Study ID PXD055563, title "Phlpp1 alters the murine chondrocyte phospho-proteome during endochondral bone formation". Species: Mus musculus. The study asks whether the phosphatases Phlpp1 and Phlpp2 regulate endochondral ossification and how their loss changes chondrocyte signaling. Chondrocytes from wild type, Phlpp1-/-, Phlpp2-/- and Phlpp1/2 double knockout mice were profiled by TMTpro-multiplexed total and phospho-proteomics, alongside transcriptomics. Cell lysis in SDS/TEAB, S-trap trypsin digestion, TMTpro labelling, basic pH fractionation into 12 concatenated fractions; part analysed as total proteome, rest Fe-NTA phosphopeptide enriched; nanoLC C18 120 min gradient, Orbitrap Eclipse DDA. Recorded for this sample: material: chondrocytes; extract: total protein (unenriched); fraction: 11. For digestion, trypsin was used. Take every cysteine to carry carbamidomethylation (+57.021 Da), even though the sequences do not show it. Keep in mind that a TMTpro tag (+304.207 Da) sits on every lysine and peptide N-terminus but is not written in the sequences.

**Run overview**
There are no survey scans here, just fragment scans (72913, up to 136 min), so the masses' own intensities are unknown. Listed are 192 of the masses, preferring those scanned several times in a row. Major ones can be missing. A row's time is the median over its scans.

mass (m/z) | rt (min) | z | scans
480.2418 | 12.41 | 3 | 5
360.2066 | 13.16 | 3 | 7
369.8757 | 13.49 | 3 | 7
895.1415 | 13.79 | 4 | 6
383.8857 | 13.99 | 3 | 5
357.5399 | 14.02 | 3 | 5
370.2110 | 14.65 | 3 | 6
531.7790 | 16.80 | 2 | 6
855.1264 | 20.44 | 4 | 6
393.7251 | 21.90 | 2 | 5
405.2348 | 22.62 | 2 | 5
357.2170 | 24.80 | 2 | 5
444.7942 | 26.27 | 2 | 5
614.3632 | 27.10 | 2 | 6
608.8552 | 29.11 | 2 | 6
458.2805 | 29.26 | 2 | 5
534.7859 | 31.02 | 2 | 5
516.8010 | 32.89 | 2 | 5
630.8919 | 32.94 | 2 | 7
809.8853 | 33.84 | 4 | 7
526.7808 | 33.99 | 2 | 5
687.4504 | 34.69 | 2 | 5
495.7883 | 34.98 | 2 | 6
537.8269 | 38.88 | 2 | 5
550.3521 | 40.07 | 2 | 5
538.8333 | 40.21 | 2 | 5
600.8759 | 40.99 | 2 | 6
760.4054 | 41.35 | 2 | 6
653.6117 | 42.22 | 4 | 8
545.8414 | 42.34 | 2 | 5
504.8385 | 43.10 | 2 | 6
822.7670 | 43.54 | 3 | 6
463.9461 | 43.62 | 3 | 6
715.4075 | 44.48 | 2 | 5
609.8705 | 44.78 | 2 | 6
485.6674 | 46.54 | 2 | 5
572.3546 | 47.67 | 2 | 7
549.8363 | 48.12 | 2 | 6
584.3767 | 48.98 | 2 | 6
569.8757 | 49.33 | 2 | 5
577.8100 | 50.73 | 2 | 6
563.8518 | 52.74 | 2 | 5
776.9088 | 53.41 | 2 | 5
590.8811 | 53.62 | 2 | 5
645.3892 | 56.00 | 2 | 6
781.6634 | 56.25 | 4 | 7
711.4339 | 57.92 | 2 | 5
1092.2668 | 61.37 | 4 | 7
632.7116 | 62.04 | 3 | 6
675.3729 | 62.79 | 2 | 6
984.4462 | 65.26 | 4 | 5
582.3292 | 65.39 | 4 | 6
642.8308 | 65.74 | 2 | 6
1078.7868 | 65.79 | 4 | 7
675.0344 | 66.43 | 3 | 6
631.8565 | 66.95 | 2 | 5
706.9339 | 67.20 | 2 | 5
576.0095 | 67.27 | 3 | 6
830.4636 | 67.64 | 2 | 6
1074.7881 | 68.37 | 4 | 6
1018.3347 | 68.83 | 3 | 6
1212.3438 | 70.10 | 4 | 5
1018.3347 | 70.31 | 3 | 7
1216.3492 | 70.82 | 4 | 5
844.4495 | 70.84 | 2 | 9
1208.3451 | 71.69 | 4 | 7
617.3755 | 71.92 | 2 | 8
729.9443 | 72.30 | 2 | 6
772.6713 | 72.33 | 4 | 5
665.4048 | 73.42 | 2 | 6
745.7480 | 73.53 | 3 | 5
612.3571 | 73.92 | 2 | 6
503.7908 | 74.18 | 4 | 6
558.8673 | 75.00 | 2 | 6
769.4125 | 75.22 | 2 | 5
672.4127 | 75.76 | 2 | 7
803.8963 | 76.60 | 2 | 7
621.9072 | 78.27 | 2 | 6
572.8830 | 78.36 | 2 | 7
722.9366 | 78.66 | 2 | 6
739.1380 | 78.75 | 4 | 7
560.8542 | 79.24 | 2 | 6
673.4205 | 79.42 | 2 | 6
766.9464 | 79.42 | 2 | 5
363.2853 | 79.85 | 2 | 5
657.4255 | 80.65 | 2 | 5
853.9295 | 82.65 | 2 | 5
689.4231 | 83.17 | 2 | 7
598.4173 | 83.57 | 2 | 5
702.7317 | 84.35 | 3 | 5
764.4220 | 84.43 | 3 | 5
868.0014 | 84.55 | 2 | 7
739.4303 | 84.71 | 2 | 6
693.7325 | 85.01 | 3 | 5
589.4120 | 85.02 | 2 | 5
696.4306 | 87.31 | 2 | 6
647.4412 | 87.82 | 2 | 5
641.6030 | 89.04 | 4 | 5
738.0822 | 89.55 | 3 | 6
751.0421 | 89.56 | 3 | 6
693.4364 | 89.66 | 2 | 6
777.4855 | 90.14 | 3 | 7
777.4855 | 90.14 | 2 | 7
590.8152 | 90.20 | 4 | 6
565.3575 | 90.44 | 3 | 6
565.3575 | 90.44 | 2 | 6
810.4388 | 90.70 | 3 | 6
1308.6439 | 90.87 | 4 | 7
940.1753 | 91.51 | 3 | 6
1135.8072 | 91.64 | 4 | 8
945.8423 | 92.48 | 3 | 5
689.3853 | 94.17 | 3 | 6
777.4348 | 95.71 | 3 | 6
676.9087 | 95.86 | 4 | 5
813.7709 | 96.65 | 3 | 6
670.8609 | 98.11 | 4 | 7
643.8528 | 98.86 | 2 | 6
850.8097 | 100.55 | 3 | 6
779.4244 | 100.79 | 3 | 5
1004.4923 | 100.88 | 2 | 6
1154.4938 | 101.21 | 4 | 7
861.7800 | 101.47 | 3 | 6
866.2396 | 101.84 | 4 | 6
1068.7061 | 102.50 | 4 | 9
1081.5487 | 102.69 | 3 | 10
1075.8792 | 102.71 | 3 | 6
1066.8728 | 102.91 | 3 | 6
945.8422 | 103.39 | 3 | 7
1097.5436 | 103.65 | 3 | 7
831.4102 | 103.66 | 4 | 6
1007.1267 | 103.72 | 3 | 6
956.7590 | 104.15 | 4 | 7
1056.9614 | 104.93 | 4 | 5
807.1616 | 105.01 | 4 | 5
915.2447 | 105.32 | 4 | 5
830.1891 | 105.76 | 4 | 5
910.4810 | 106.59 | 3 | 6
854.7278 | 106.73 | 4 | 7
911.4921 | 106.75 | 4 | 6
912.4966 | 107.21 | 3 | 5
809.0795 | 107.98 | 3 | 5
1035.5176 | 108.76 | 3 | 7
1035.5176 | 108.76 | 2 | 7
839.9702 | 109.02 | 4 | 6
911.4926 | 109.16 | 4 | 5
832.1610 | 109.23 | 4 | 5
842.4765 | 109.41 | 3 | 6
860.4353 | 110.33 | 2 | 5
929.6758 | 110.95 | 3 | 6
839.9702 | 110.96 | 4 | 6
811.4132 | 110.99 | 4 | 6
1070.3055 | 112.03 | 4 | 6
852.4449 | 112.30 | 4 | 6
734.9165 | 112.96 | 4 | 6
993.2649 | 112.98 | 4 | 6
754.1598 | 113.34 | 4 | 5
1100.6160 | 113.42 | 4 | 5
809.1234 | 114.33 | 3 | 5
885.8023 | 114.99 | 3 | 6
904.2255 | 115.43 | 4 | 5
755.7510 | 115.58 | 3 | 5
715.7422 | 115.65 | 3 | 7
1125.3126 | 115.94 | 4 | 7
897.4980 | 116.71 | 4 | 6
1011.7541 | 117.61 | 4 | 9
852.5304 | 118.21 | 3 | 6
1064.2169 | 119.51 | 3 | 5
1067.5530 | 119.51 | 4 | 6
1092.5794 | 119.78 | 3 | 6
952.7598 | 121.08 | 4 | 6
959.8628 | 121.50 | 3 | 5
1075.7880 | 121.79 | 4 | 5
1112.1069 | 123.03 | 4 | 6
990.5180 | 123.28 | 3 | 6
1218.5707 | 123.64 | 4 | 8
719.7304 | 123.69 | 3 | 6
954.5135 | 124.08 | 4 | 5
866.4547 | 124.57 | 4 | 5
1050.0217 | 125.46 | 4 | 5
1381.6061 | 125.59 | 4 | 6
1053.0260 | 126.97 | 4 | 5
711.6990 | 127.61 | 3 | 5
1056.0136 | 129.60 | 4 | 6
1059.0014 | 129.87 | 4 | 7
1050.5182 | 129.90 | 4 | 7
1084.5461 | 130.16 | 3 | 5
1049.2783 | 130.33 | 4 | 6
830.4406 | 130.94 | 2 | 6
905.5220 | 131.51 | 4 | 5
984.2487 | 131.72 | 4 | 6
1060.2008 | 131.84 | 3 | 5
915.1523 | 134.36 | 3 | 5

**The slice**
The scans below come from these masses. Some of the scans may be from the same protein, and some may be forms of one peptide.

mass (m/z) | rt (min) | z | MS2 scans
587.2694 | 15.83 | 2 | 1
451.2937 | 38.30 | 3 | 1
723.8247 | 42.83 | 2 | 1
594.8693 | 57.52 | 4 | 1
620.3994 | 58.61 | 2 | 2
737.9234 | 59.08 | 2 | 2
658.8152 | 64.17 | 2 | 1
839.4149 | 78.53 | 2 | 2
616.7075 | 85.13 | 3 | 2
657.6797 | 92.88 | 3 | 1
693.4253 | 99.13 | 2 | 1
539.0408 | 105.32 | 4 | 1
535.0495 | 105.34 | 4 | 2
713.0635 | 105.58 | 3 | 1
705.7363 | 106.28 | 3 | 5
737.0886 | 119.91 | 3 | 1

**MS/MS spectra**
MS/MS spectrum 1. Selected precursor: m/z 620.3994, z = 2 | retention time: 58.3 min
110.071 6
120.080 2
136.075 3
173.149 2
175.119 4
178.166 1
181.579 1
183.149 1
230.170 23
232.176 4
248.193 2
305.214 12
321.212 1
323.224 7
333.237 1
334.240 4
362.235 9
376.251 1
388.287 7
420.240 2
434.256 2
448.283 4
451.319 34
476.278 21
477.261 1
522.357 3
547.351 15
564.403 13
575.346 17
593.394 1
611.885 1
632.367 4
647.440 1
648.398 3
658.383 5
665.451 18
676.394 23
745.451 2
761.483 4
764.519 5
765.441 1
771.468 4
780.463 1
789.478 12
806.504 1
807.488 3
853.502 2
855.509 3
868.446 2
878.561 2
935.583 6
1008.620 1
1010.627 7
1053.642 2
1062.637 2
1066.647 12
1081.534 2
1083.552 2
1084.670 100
Leading candidate: unknown

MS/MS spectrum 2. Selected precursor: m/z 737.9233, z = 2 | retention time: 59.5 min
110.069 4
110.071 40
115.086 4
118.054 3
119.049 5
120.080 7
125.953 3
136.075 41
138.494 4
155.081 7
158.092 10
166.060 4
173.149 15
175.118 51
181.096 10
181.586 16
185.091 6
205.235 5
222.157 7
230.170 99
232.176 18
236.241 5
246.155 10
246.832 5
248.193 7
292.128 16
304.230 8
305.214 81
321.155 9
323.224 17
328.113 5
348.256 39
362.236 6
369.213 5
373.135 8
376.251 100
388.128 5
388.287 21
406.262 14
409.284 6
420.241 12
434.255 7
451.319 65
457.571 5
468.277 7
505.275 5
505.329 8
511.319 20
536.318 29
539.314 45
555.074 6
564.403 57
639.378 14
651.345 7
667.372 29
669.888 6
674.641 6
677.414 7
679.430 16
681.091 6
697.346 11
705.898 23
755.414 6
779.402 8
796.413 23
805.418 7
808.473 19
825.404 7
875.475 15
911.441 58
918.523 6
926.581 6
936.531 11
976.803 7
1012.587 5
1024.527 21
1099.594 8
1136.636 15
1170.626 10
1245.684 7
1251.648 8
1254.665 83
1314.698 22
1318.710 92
Leading candidate: AYQEDLK [99%]
Assigned peaks:
mz,ion
376.251,b(1)
305.214,intact tag
451.319,y(1)
911.441,b(5)
564.403,y(2)
539.314,b(2)
136.075,immonium Y
348.256,a(1)
667.372,b(3)
796.413,b(4)
1024.527,b(6)
511.319,a(2)
808.473,y(4)
679.430,y(3)
639.378,a(3)
936.531,y(5)
373.135,int. QED
1099.594,y(6)
918.523,y(5)-H2O

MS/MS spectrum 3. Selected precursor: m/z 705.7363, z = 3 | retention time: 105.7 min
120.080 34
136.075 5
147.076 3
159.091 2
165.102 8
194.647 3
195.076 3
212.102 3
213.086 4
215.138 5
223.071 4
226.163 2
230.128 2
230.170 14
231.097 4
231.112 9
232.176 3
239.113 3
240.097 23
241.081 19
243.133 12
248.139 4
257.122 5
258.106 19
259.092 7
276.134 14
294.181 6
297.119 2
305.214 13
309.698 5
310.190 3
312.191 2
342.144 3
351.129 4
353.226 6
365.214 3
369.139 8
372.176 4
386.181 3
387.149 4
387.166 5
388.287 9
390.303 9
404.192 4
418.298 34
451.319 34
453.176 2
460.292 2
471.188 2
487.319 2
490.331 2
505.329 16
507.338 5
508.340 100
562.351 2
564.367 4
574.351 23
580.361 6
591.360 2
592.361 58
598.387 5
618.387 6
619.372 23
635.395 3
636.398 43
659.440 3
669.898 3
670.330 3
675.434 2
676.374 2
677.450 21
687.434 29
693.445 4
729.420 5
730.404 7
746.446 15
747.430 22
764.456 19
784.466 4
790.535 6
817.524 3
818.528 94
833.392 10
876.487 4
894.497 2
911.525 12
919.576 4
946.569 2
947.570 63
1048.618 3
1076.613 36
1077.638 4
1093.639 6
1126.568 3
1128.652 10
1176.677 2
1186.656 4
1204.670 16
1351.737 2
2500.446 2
Leading candidate: ISSLLEEQFQQGK [99%]
Assigned peaks:
mz,ion
508.340,y(2)
818.528,b(5)
947.570,b(6)
592.361,b(3)
636.398,y(3)
1076.613,b(7)
120.080,immonium F
451.319,y(1)
418.298,b(1)
687.434,b(4)-H2O
619.372,y(3)-NH3
240.097,int. EQ-H2O
574.351,b(3)-H2O
747.430,y(4)-NH3
241.081,int. EE-H2O
258.106,int. EQ
764.456,y(4)
505.329,b(2)
1204.670,b(8)
746.446,y(4)-H2O
276.134,int. QF
305.214,intact tag
911.525,y(5)
243.133,int. LE
390.303,a(1)
369.139,int. EEQ-H2O
259.092,int. EE
618.387,y(3)-H2O
790.535,a(5)
257.122,int. QQ
215.138,int. LE-CO
919.576,a(6)
248.139,int. QF-CO
564.367,a(3)
231.097,int. EE-CO
404.192,int. QFQ
372.176,int. LEE
1186.656,b(8)-H2O
387.149,int. EEQ
310.190,y(3)-NH3^2
1048.618,a(7)
226.163,y(1)^2
487.319,b(2)-H2O
1351.737,b(9)
1176.677,a(8)
894.497,y(5)-NH3
490.331,y(2)-H2O

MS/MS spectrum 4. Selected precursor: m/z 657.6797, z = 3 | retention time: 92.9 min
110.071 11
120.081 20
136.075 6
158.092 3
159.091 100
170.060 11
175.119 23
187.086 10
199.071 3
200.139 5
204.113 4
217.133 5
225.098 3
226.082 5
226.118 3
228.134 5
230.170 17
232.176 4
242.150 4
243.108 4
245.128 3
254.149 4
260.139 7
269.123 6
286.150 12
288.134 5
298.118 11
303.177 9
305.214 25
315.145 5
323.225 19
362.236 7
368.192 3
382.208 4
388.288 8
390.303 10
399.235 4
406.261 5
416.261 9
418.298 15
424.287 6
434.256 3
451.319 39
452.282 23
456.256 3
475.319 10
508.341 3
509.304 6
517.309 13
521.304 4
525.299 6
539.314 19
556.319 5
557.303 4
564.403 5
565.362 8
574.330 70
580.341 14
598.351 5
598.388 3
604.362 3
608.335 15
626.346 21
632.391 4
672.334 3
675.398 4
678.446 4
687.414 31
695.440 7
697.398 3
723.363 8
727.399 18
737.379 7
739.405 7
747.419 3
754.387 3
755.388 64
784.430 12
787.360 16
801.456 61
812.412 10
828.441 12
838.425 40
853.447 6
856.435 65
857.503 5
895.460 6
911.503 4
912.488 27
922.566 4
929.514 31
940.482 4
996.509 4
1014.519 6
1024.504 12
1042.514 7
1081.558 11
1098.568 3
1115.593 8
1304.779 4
Leading candidate: FSSETWQNLGTLQR [99%]
Assigned peaks:
mz,ion
159.091,immonium W
574.330,y(5)
856.435,b(5)
755.388,b(4)
801.456,y(7)
838.425,b(5)-H2O
687.414,y(6)
929.514,y(8)
912.488,y(8)-NH3
305.214,intact tag
452.282,b(1)
175.119,y(1)
626.346,b(3)
120.081,immonium F
539.314,b(2)
608.335,b(3)-H2O
517.309,y(4)
828.441,a(5)
784.430,y(7)-NH3
286.150,y(2)-NH3
1024.504,b(6)-H2O
303.177,y(2)
416.261,y(3)
1115.593,y(9)
1042.514,b(6)
737.379,b(4)-H2O
260.139,int. TW-CO
1014.519,a(6)
424.287,a(1)
598.351,a(3)
288.134,int. TW
315.145,int. WQ
200.139,int. NL-CO
556.319,y(5)-H2O
228.134,int. NL
242.150,int. LQ
399.235,y(3)-NH3
243.108,int. QN
521.304,b(2)-H2O
911.503,y(8)-H2O
557.303,y(5)-NH3
158.092,y(1)-NH3
1098.568,y(9)-NH3
456.256,y(8)-H2O^2

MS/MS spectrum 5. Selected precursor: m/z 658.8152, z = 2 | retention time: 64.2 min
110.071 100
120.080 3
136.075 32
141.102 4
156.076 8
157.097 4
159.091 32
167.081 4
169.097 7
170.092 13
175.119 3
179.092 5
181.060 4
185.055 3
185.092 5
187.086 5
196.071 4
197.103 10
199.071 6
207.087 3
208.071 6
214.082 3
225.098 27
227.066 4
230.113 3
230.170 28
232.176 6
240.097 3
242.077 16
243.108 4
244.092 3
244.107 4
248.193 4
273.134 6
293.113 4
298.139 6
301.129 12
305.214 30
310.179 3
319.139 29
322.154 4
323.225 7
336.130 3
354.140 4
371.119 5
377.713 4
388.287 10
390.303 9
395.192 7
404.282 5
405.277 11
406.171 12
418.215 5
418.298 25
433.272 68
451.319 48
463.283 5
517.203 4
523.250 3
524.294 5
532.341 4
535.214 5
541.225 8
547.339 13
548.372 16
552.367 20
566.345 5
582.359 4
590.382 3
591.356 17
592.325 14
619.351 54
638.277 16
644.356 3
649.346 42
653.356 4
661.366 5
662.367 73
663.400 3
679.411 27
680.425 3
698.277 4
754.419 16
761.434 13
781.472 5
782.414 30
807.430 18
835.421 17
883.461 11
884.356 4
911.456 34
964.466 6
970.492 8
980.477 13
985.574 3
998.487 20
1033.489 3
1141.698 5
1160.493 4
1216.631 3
Leading candidate: QWYESHY [95%]
Assigned peaks:
mz,ion
110.071,immonium H
433.272,b(1)
619.351,b(2)
911.456,b(4)
159.091,immonium W
136.075,immonium Y
305.214,intact tag
782.414,b(3)
319.139,y(2)
998.487,b(5)
591.356,a(2)
754.419,a(3)
980.477,b(5)-H2O
406.171,y(3)
301.129,y(2)-H2O
883.461,a(4)
405.277,a(1)
970.492,a(5)
535.214,y(4)
354.140,int. ESH
698.277,y(5)
517.203,y(4)-H2O
884.356,y(6)
336.130,int. ESH-H2O

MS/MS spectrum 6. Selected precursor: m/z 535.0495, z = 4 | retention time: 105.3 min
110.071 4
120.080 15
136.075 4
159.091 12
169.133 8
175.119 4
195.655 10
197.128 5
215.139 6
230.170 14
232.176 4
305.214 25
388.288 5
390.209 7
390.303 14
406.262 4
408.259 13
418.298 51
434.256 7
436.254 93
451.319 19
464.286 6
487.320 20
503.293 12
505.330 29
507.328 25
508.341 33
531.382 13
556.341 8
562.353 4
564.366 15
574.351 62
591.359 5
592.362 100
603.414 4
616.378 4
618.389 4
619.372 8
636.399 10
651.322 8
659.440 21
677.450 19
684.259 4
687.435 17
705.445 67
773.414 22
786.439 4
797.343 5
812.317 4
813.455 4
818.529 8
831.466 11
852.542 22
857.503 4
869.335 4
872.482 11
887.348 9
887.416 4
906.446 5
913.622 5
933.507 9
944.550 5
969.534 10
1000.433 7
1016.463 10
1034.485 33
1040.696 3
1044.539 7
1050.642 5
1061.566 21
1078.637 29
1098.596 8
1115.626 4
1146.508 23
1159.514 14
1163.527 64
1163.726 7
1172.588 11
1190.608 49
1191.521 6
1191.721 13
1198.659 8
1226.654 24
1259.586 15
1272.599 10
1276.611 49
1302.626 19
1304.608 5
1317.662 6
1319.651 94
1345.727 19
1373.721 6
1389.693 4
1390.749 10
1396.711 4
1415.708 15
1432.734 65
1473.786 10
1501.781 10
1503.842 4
Against scan 3, this peptide measures about 21.98 Da heavier. Shared peaks include scan 3's b(1), b(2), b(3), b(5), y(1), y(2) and y(3). Shifted by that mass: that scan's b(7) to 1098.596, b(8) to 1226.654, b(9) to 1373.721.
Leading candidate: ISSLLEEQFQQGK and a sodium ion in place of a proton (+21.982 Da), position not fixed by the fragments [90%]
Assigned peaks:
mz,ion
592.362,b(3)
1319.651,y(8)
705.445,b(4)
1432.734,y(9)
574.351,b(3)-H2O
418.298,b(1)
1190.608,y(7)
508.341,y(2)
505.330,b(2)
305.214,intact tag
1226.654,b(8)
773.414,y(10)^2
487.320,b(2)-H2O
451.319,y(1)
677.450,a(4)
1302.626,y(8)-NH3
1345.727,a(9)
687.435,b(4)-H2O
1415.708,y(9)-NH3
564.366,a(3)
120.080,immonium F
390.303,a(1)
1172.588,y(7)-H2O
1501.781,b(10)
1473.786,a(10)
636.399,y(3)
651.322,y(8)-H2O^2
818.529,b(5)
619.372,y(3)-NH3
1098.596,b(7)
1198.659,a(8)
1373.721,b(9)
618.389,y(3)-H2O

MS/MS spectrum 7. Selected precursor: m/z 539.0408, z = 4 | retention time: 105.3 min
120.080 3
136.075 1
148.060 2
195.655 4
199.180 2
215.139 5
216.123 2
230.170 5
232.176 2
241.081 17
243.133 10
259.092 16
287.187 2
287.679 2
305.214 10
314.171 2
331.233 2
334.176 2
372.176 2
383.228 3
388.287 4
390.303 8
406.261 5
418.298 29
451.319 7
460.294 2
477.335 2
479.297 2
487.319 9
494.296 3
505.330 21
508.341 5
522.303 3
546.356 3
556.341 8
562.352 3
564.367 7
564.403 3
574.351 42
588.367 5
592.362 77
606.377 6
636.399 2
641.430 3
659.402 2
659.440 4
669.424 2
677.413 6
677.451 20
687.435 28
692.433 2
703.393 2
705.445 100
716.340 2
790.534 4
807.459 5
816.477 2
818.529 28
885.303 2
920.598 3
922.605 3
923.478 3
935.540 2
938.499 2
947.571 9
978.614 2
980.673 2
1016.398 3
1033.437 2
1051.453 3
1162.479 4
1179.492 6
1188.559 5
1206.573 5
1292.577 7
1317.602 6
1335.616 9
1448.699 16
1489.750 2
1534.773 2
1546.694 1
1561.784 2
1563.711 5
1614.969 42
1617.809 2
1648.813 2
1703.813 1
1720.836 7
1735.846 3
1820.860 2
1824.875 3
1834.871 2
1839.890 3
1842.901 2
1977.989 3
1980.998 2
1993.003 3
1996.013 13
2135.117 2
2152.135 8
Against scan 3, the neutral mass is about 37.95 Da heavier. The peaks in common include scan 3's b(1), b(2), b(3), b(5), b(6), y(1), y(2) and y(3).
Leading candidate: ISSLLEEQFQQGK and a calcium ion in place of two protons (+37.947 Da), position not fixed by the fragments [90%]
Assigned peaks:
mz,ion
705.445,b(4)
592.362,b(3)
574.351,b(3)-H2O
418.298,b(1)
687.435,b(4)-H2O
818.529,b(5)
505.330,b(2)
677.451,a(4)
1448.699,y(9)
305.214,intact tag
243.133,int. LE
1335.616,y(8)
487.319,b(2)-H2O
947.571,b(6)
390.303,a(1)
451.319,y(1)
564.367,a(3)
1317.602,y(8)-H2O
1188.559,y(7)-H2O
1206.573,y(7)
508.341,y(2)
215.139,int. LE-CO
790.534,a(5)
1735.846,y(12)
120.080,immonium F
1561.784,y(10)
636.399,y(3)
1648.813,y(11)
477.335,a(2)
716.340,y(9)-NH3^2

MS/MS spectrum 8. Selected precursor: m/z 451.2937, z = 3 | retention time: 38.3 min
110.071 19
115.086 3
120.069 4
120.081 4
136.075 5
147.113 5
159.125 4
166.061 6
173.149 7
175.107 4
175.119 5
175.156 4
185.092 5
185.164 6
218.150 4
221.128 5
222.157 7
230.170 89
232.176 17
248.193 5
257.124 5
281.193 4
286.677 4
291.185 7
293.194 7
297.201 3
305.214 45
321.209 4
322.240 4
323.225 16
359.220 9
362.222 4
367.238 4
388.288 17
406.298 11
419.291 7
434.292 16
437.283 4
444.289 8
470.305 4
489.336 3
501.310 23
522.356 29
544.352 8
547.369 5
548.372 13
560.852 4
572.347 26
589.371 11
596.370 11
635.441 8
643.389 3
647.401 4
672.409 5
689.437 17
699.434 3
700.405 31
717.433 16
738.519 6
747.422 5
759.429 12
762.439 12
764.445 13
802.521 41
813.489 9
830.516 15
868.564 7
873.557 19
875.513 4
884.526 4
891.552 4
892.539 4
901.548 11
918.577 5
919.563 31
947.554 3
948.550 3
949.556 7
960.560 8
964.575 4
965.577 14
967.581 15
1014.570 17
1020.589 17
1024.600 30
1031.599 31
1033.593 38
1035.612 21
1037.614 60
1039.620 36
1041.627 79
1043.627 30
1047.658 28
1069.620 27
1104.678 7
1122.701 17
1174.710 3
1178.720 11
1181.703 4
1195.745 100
Leading candidate: RGAQLAK [95%]
Assigned peaks:
mz,ion
305.214,intact tag
802.521,a(5)
700.405,b(4)-NH3
522.356,y(2)
572.347,b(3)-NH3
501.310,b(2)-NH3
873.557,a(6)
689.437,a(4)
717.433,b(4)
434.292,y(1)-NH3
830.516,b(5)
589.371,b(3)
901.548,b(6)
813.489,b(5)-NH3
359.220,b(4)^2
635.441,y(3)
884.526,b(6)-NH3
891.552,y(6)
286.677,b(3)-NH3^2

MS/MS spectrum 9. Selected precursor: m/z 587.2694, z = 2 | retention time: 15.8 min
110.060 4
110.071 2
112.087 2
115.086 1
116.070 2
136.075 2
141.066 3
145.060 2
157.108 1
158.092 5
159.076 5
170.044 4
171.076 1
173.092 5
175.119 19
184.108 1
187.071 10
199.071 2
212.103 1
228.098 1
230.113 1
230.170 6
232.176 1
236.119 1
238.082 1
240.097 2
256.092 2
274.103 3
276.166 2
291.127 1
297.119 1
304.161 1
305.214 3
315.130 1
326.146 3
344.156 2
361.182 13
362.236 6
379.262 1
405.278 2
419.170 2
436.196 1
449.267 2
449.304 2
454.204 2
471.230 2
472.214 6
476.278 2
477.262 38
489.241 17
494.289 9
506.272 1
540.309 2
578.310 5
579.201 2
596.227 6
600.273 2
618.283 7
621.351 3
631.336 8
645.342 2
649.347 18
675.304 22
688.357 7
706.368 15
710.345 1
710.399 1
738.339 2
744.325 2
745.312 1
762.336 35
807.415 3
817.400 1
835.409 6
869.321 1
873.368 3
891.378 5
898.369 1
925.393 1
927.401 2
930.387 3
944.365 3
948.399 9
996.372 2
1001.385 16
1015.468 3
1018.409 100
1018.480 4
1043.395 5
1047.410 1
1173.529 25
Leading candidate: GSECCTR [85%]
Assigned peaks:
mz,ion
1173.529,p
175.119,y(1)
362.236,b(1)
596.227,y(4)
158.092,y(1)-NH3
578.310,b(3)
305.214,intact tag
112.087,immonium R-NH3
738.339,b(4)
276.166,y(2)
579.201,y(4)-NH3
419.170,y(3)-NH3
449.267,b(2)
436.196,y(3)
710.345,a(4)
157.108,y(1)-H2O
898.369,b(5)

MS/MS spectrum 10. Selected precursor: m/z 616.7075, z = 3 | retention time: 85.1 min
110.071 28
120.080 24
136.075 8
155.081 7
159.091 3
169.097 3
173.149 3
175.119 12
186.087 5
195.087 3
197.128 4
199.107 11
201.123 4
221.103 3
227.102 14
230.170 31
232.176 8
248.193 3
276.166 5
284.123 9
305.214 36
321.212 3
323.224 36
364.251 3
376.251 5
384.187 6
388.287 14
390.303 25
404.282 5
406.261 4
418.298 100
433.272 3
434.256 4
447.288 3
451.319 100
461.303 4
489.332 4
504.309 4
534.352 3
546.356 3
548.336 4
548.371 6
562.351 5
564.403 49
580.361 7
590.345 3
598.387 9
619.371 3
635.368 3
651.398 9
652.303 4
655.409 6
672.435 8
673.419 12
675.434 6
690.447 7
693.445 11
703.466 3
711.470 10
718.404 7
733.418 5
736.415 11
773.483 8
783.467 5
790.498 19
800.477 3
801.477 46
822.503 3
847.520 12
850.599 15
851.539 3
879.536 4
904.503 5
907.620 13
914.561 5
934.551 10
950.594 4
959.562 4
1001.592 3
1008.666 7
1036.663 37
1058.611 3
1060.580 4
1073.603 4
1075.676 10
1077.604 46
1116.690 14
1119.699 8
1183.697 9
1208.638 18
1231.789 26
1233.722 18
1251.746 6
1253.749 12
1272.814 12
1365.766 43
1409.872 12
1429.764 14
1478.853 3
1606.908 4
Leading candidate: unassigned

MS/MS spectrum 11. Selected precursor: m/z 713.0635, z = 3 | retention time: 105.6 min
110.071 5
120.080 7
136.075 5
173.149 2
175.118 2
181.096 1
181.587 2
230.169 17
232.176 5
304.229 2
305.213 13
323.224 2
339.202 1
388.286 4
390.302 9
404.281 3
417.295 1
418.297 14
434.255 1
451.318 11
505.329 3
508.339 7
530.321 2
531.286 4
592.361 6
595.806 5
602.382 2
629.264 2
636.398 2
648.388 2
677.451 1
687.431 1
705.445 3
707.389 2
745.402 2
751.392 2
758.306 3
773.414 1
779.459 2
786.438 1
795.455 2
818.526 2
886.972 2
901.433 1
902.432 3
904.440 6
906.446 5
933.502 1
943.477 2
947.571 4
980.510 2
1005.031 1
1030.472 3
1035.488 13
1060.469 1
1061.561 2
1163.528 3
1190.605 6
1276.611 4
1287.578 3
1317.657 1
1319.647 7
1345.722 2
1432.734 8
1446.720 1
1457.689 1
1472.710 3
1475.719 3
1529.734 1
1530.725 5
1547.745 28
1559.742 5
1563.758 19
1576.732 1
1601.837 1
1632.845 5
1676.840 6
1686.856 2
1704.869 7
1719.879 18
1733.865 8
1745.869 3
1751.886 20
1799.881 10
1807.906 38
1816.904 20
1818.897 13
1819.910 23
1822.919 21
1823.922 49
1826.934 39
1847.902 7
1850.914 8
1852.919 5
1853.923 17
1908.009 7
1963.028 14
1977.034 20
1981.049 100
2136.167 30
Same neutral mass and time as scan 6, whose b(4), b(5), y(2), y(3), y(7), y(8), y(9) and y(10)^2 are here too. So it is probably the same peptide, though this scan can't settle it alone.
Leading candidate: unassigned

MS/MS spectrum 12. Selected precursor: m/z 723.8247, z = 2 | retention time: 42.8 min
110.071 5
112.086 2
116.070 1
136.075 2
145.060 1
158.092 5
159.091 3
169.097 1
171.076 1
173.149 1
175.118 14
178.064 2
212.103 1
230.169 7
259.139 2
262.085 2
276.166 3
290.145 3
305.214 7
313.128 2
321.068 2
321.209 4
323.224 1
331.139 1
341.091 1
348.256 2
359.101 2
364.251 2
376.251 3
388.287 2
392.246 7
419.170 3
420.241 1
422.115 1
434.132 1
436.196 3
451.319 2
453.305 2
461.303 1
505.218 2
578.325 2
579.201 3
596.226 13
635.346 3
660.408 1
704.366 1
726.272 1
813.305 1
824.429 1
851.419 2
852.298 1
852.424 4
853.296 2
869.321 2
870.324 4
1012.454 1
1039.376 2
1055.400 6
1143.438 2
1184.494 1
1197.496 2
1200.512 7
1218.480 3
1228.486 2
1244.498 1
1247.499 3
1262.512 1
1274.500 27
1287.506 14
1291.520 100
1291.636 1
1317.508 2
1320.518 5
Against scan 9, this peptide measures about 273.11 Da heavier. Recurring here: scan 9's y(1), y(2), y(3) and y(4). Shifted by that mass: that scan's b(1) to 635.346 (b(3) here), b(3) to 851.419 (b(5) here).
Leading candidate: SWGSECCTR [99%]
Assigned peaks:
mz,ion
175.118,y(1)
596.226,y(4)
392.246,b(1)
305.214,intact tag
1055.400,y(8)
158.092,y(1)-NH3
419.170,y(3)-NH3
635.346,b(3)
276.166,y(2)
579.201,y(4)-NH3
159.091,immonium W
436.196,y(3)
313.128,int. WGS-H2O
869.321,y(7)
851.419,b(5)
364.251,a(1)
112.086,immonium R-NH3
578.325,b(2)
259.139,y(2)-NH3
331.139,int. WGS
422.115,int. CCT
704.366,b(4)-H2O
852.298,y(7)-NH3
434.132,int. GSEC

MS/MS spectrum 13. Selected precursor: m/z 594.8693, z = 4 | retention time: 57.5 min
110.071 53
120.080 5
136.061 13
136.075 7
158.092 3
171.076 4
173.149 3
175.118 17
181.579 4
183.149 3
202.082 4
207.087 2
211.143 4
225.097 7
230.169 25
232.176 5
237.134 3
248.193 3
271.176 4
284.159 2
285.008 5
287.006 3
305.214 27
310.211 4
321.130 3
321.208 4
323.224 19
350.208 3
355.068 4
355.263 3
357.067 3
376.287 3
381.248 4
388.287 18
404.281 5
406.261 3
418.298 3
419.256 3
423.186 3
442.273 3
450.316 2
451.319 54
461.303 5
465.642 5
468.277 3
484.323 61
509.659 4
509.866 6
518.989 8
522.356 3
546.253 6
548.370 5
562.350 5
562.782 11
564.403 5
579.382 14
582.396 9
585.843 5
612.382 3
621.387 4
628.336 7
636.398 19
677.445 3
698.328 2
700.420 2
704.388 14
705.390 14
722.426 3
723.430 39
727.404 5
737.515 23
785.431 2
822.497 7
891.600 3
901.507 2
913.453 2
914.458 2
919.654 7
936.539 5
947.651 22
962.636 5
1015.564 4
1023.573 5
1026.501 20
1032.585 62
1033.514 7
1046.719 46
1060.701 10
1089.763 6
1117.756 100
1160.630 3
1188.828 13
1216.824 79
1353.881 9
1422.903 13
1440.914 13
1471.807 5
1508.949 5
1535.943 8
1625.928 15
Leading candidate: KPLVAVHSNVSGQK [99%]
Assigned peaks:
mz,ion
1117.756,b(5)
1216.824,b(6)
451.319,y(1)
110.071,immonium H
1046.719,b(4)
723.430,y(4)
305.214,intact tag
737.515,b(1)
947.651,b(3)
636.398,y(3)
579.382,y(2)
1422.903,b(8)-H2O
1440.914,b(8)
1188.828,a(6)
1353.881,b(7)
518.989,b(9)^3
822.497,y(5)
919.654,a(3)
225.097,int. HS
1089.763,a(5)
1023.573,y(7)
562.350,y(2)-NH3
936.539,y(6)
310.211,int. PLV
202.082,int. SN
381.248,int. PLVA
211.143,int. PL
183.149,int. PL-CO
1160.630,y(8)
677.445,b(7)^2
237.134,int. VH
207.087,int. HS-H2O

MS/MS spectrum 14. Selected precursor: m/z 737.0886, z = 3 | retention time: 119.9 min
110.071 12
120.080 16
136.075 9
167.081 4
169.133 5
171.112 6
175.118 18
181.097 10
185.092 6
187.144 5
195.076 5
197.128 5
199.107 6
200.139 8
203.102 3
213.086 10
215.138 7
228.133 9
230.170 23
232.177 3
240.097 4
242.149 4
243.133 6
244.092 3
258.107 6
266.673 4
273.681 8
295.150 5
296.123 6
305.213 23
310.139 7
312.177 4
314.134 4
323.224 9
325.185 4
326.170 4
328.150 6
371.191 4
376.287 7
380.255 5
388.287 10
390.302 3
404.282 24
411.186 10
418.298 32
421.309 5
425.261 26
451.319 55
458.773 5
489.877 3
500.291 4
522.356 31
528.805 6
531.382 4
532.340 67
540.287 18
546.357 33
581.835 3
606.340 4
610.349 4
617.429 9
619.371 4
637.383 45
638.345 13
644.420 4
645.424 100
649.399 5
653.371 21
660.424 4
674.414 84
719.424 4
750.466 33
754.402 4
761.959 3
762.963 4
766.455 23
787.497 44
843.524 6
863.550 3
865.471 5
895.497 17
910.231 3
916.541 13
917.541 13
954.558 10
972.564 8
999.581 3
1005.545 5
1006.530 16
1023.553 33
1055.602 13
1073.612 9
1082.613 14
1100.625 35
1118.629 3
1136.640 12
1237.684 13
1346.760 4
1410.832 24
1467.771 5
Leading candidate: VQLPTETLQELLDLHR [99%]
Assigned peaks:
mz,ion
645.424,b(3)
532.340,b(2)
1023.553,y(8)
425.261,y(3)
404.282,b(1)
766.455,y(6)
305.213,intact tag
653.371,y(5)
540.287,y(4)
175.118,y(1)
895.497,y(7)
1006.530,y(8)-NH3
1237.684,y(10)
1055.602,b(7)-H2O
1136.640,y(9)
110.071,immonium H
954.558,b(6)-H2O
1073.612,b(7)
617.429,a(3)
972.564,b(6)
310.139,int. PTE-H2O
376.287,a(1)
328.150,int. PTE
843.524,b(5)
295.150,y(2)-NH3
1005.545,y(8)-H2O
1467.771,y(12)
312.177,y(2)
371.191,int. LQE
1118.629,y(9)-H2O
Another precursor seems to contribute: IQQIETTLNILDAK, 3+, precursor 736.77. Ions: y(1) 451.319, y(2) 522.356, b(2) 546.357, y(3) 637.383, b(3) 674.414, y(4) 750.466, b(4) 787.497, y(5) 863.550, b(5) 916.541

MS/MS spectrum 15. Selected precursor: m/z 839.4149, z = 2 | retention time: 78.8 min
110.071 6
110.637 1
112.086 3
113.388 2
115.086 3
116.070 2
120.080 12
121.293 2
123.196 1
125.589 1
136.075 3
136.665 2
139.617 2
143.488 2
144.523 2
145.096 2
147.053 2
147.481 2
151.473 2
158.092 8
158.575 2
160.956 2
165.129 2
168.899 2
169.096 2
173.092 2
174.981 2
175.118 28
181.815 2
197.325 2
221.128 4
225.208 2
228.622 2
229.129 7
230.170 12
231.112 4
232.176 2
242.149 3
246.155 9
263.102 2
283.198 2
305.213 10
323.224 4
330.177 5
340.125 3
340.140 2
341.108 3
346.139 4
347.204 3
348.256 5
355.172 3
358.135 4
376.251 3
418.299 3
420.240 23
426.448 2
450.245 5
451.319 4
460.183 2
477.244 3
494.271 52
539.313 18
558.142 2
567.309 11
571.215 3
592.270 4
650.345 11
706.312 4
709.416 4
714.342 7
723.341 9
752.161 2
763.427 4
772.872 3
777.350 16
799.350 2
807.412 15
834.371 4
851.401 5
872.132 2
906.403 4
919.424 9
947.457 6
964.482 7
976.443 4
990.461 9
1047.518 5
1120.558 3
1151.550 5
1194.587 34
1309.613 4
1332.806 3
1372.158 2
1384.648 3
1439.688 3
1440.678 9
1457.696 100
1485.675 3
Leading candidate: DFM[Oxidation]IQGGDFTAR [99%]
Assigned peaks:
mz,ion
494.271,y(4)
1194.587,y(11)-CH4SO
175.118,y(1)
420.240,b(1)
539.313,a(2)
807.412,p-CH4SO^2
120.080,immonium F
567.309,b(2)
650.345,b(3)-CH4SO
305.213,intact tag
723.341,y(7)
246.155,y(2)
158.092,y(1)-NH3
714.342,b(3)
229.129,y(2)-NH3
964.482,y(9)
947.457,y(9)-NH3
330.177,y(3)-NH3
851.401,y(8)
1047.518,y(10)-CH4SO
706.312,y(7)-NH3
358.135,int. QGGD
592.270,y(5)-NH3
763.427,b(4)-CH4SO
834.371,y(8)-NH3
347.204,y(3)
477.244,y(4)-NH3
1120.558,b(8)-CH4SO
112.086,immonium R-NH3

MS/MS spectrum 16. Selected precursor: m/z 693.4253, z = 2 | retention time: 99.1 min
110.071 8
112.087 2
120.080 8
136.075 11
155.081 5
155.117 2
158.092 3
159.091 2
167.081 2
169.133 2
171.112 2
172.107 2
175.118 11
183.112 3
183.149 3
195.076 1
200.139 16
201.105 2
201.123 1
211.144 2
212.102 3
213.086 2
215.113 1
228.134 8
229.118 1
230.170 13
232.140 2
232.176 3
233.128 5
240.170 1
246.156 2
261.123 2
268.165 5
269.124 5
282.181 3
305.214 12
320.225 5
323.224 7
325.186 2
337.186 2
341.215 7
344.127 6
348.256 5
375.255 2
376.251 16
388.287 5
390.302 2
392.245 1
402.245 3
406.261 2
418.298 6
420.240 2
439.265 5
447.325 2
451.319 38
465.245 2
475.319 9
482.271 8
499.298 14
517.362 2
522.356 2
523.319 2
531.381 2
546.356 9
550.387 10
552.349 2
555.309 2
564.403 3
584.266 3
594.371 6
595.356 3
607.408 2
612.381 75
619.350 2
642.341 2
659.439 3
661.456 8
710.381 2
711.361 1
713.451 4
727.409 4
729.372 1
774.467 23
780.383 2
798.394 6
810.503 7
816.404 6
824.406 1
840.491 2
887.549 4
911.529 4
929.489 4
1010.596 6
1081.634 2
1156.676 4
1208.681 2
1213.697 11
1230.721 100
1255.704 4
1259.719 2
Leading candidate: AVAIDLPGLGR [99%]
Assigned peaks:
mz,ion
612.381,y(6)
774.467,b(5)
376.251,b(1)
499.298,y(5)
305.214,intact tag
175.118,y(1)
475.319,b(2)
546.356,b(3)
482.271,y(5)-NH3
228.134,int. GLG
1010.596,y(10)
348.256,a(1)
268.165,int. LPG
887.549,b(6)
911.529,y(9)
727.409,y(7)
659.439,b(4)
402.245,y(4)
595.356,y(6)-NH3
158.092,y(1)-NH3
325.186,int. PGLG
710.381,y(7)-NH3
112.087,immonium R-NH3
447.325,a(2)
232.140,y(2)
840.491,y(8)
215.113,y(2)-NH3
Another precursor seems to contribute: SYSSSLMDQIPIK, 3+, precursor 693.05. Ions: y(1) 451.319, b(2) 555.309, y(2) 564.403, b(3) 642.341, y(3) 661.456, b(4) 729.372, b(5) 816.404, b(6) 929.489

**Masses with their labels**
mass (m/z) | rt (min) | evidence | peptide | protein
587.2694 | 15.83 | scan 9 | GSECCTR | Rps8
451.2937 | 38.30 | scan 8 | RGAQLAK | Snrpa1
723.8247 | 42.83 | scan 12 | SWGSECCTR | Rps8
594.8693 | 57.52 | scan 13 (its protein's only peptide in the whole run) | KPLVAVHSNVSGQK | Mcat (rests on one peptide)
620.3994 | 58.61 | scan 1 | unlabelled | -
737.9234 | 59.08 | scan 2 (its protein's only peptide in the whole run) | AYQEDLK | Wbp4 (rests on one peptide)
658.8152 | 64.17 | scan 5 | QWYESHY | Rps8
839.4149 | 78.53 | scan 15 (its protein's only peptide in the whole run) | DFM[Oxidation]IQGGDFTAR | Ppic (rests on one peptide)
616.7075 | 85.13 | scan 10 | unlabelled | -
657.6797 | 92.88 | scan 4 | FSSETWQNLGTLQR | Abhd14b
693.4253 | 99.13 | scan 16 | AVAIDLPGLGR | Abhd14b
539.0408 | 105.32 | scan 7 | ISSLLEEQFQQGK + a calcium ion in place of two protons (+37.947 Da) (site open) | Rps8
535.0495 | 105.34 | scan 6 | ISSLLEEQFQQGK with a sodium ion in place of a proton (+21.982 Da) (unlocalised) | Rps8
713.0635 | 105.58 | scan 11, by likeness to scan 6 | ISSLLEEQFQQGK with a sodium ion in place of a proton (+21.982 Da) (unlocalised) | Rps8
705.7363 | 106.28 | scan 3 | ISSLLEEQFQQGK | Rps8
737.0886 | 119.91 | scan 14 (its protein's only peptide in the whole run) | VQLPTETLQELLDLHR | Gbp5 (rests on one peptide)

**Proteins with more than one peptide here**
- Scans 3, 5, 6, 7, 9 and 12: 4 peptides of Small ribosomal subunit protein eS8 (Rps8, P62242). These scans cover residues 66-74, 111-117 and 158-170 of its 208 residues.
- Scans 4 and 16: 2 peptides of Putative protein-lysine deacylase ABHD14B (Abhd14b, Q8VCR7). These scans cover residues 43-56 and 64-74 of its 210 residues.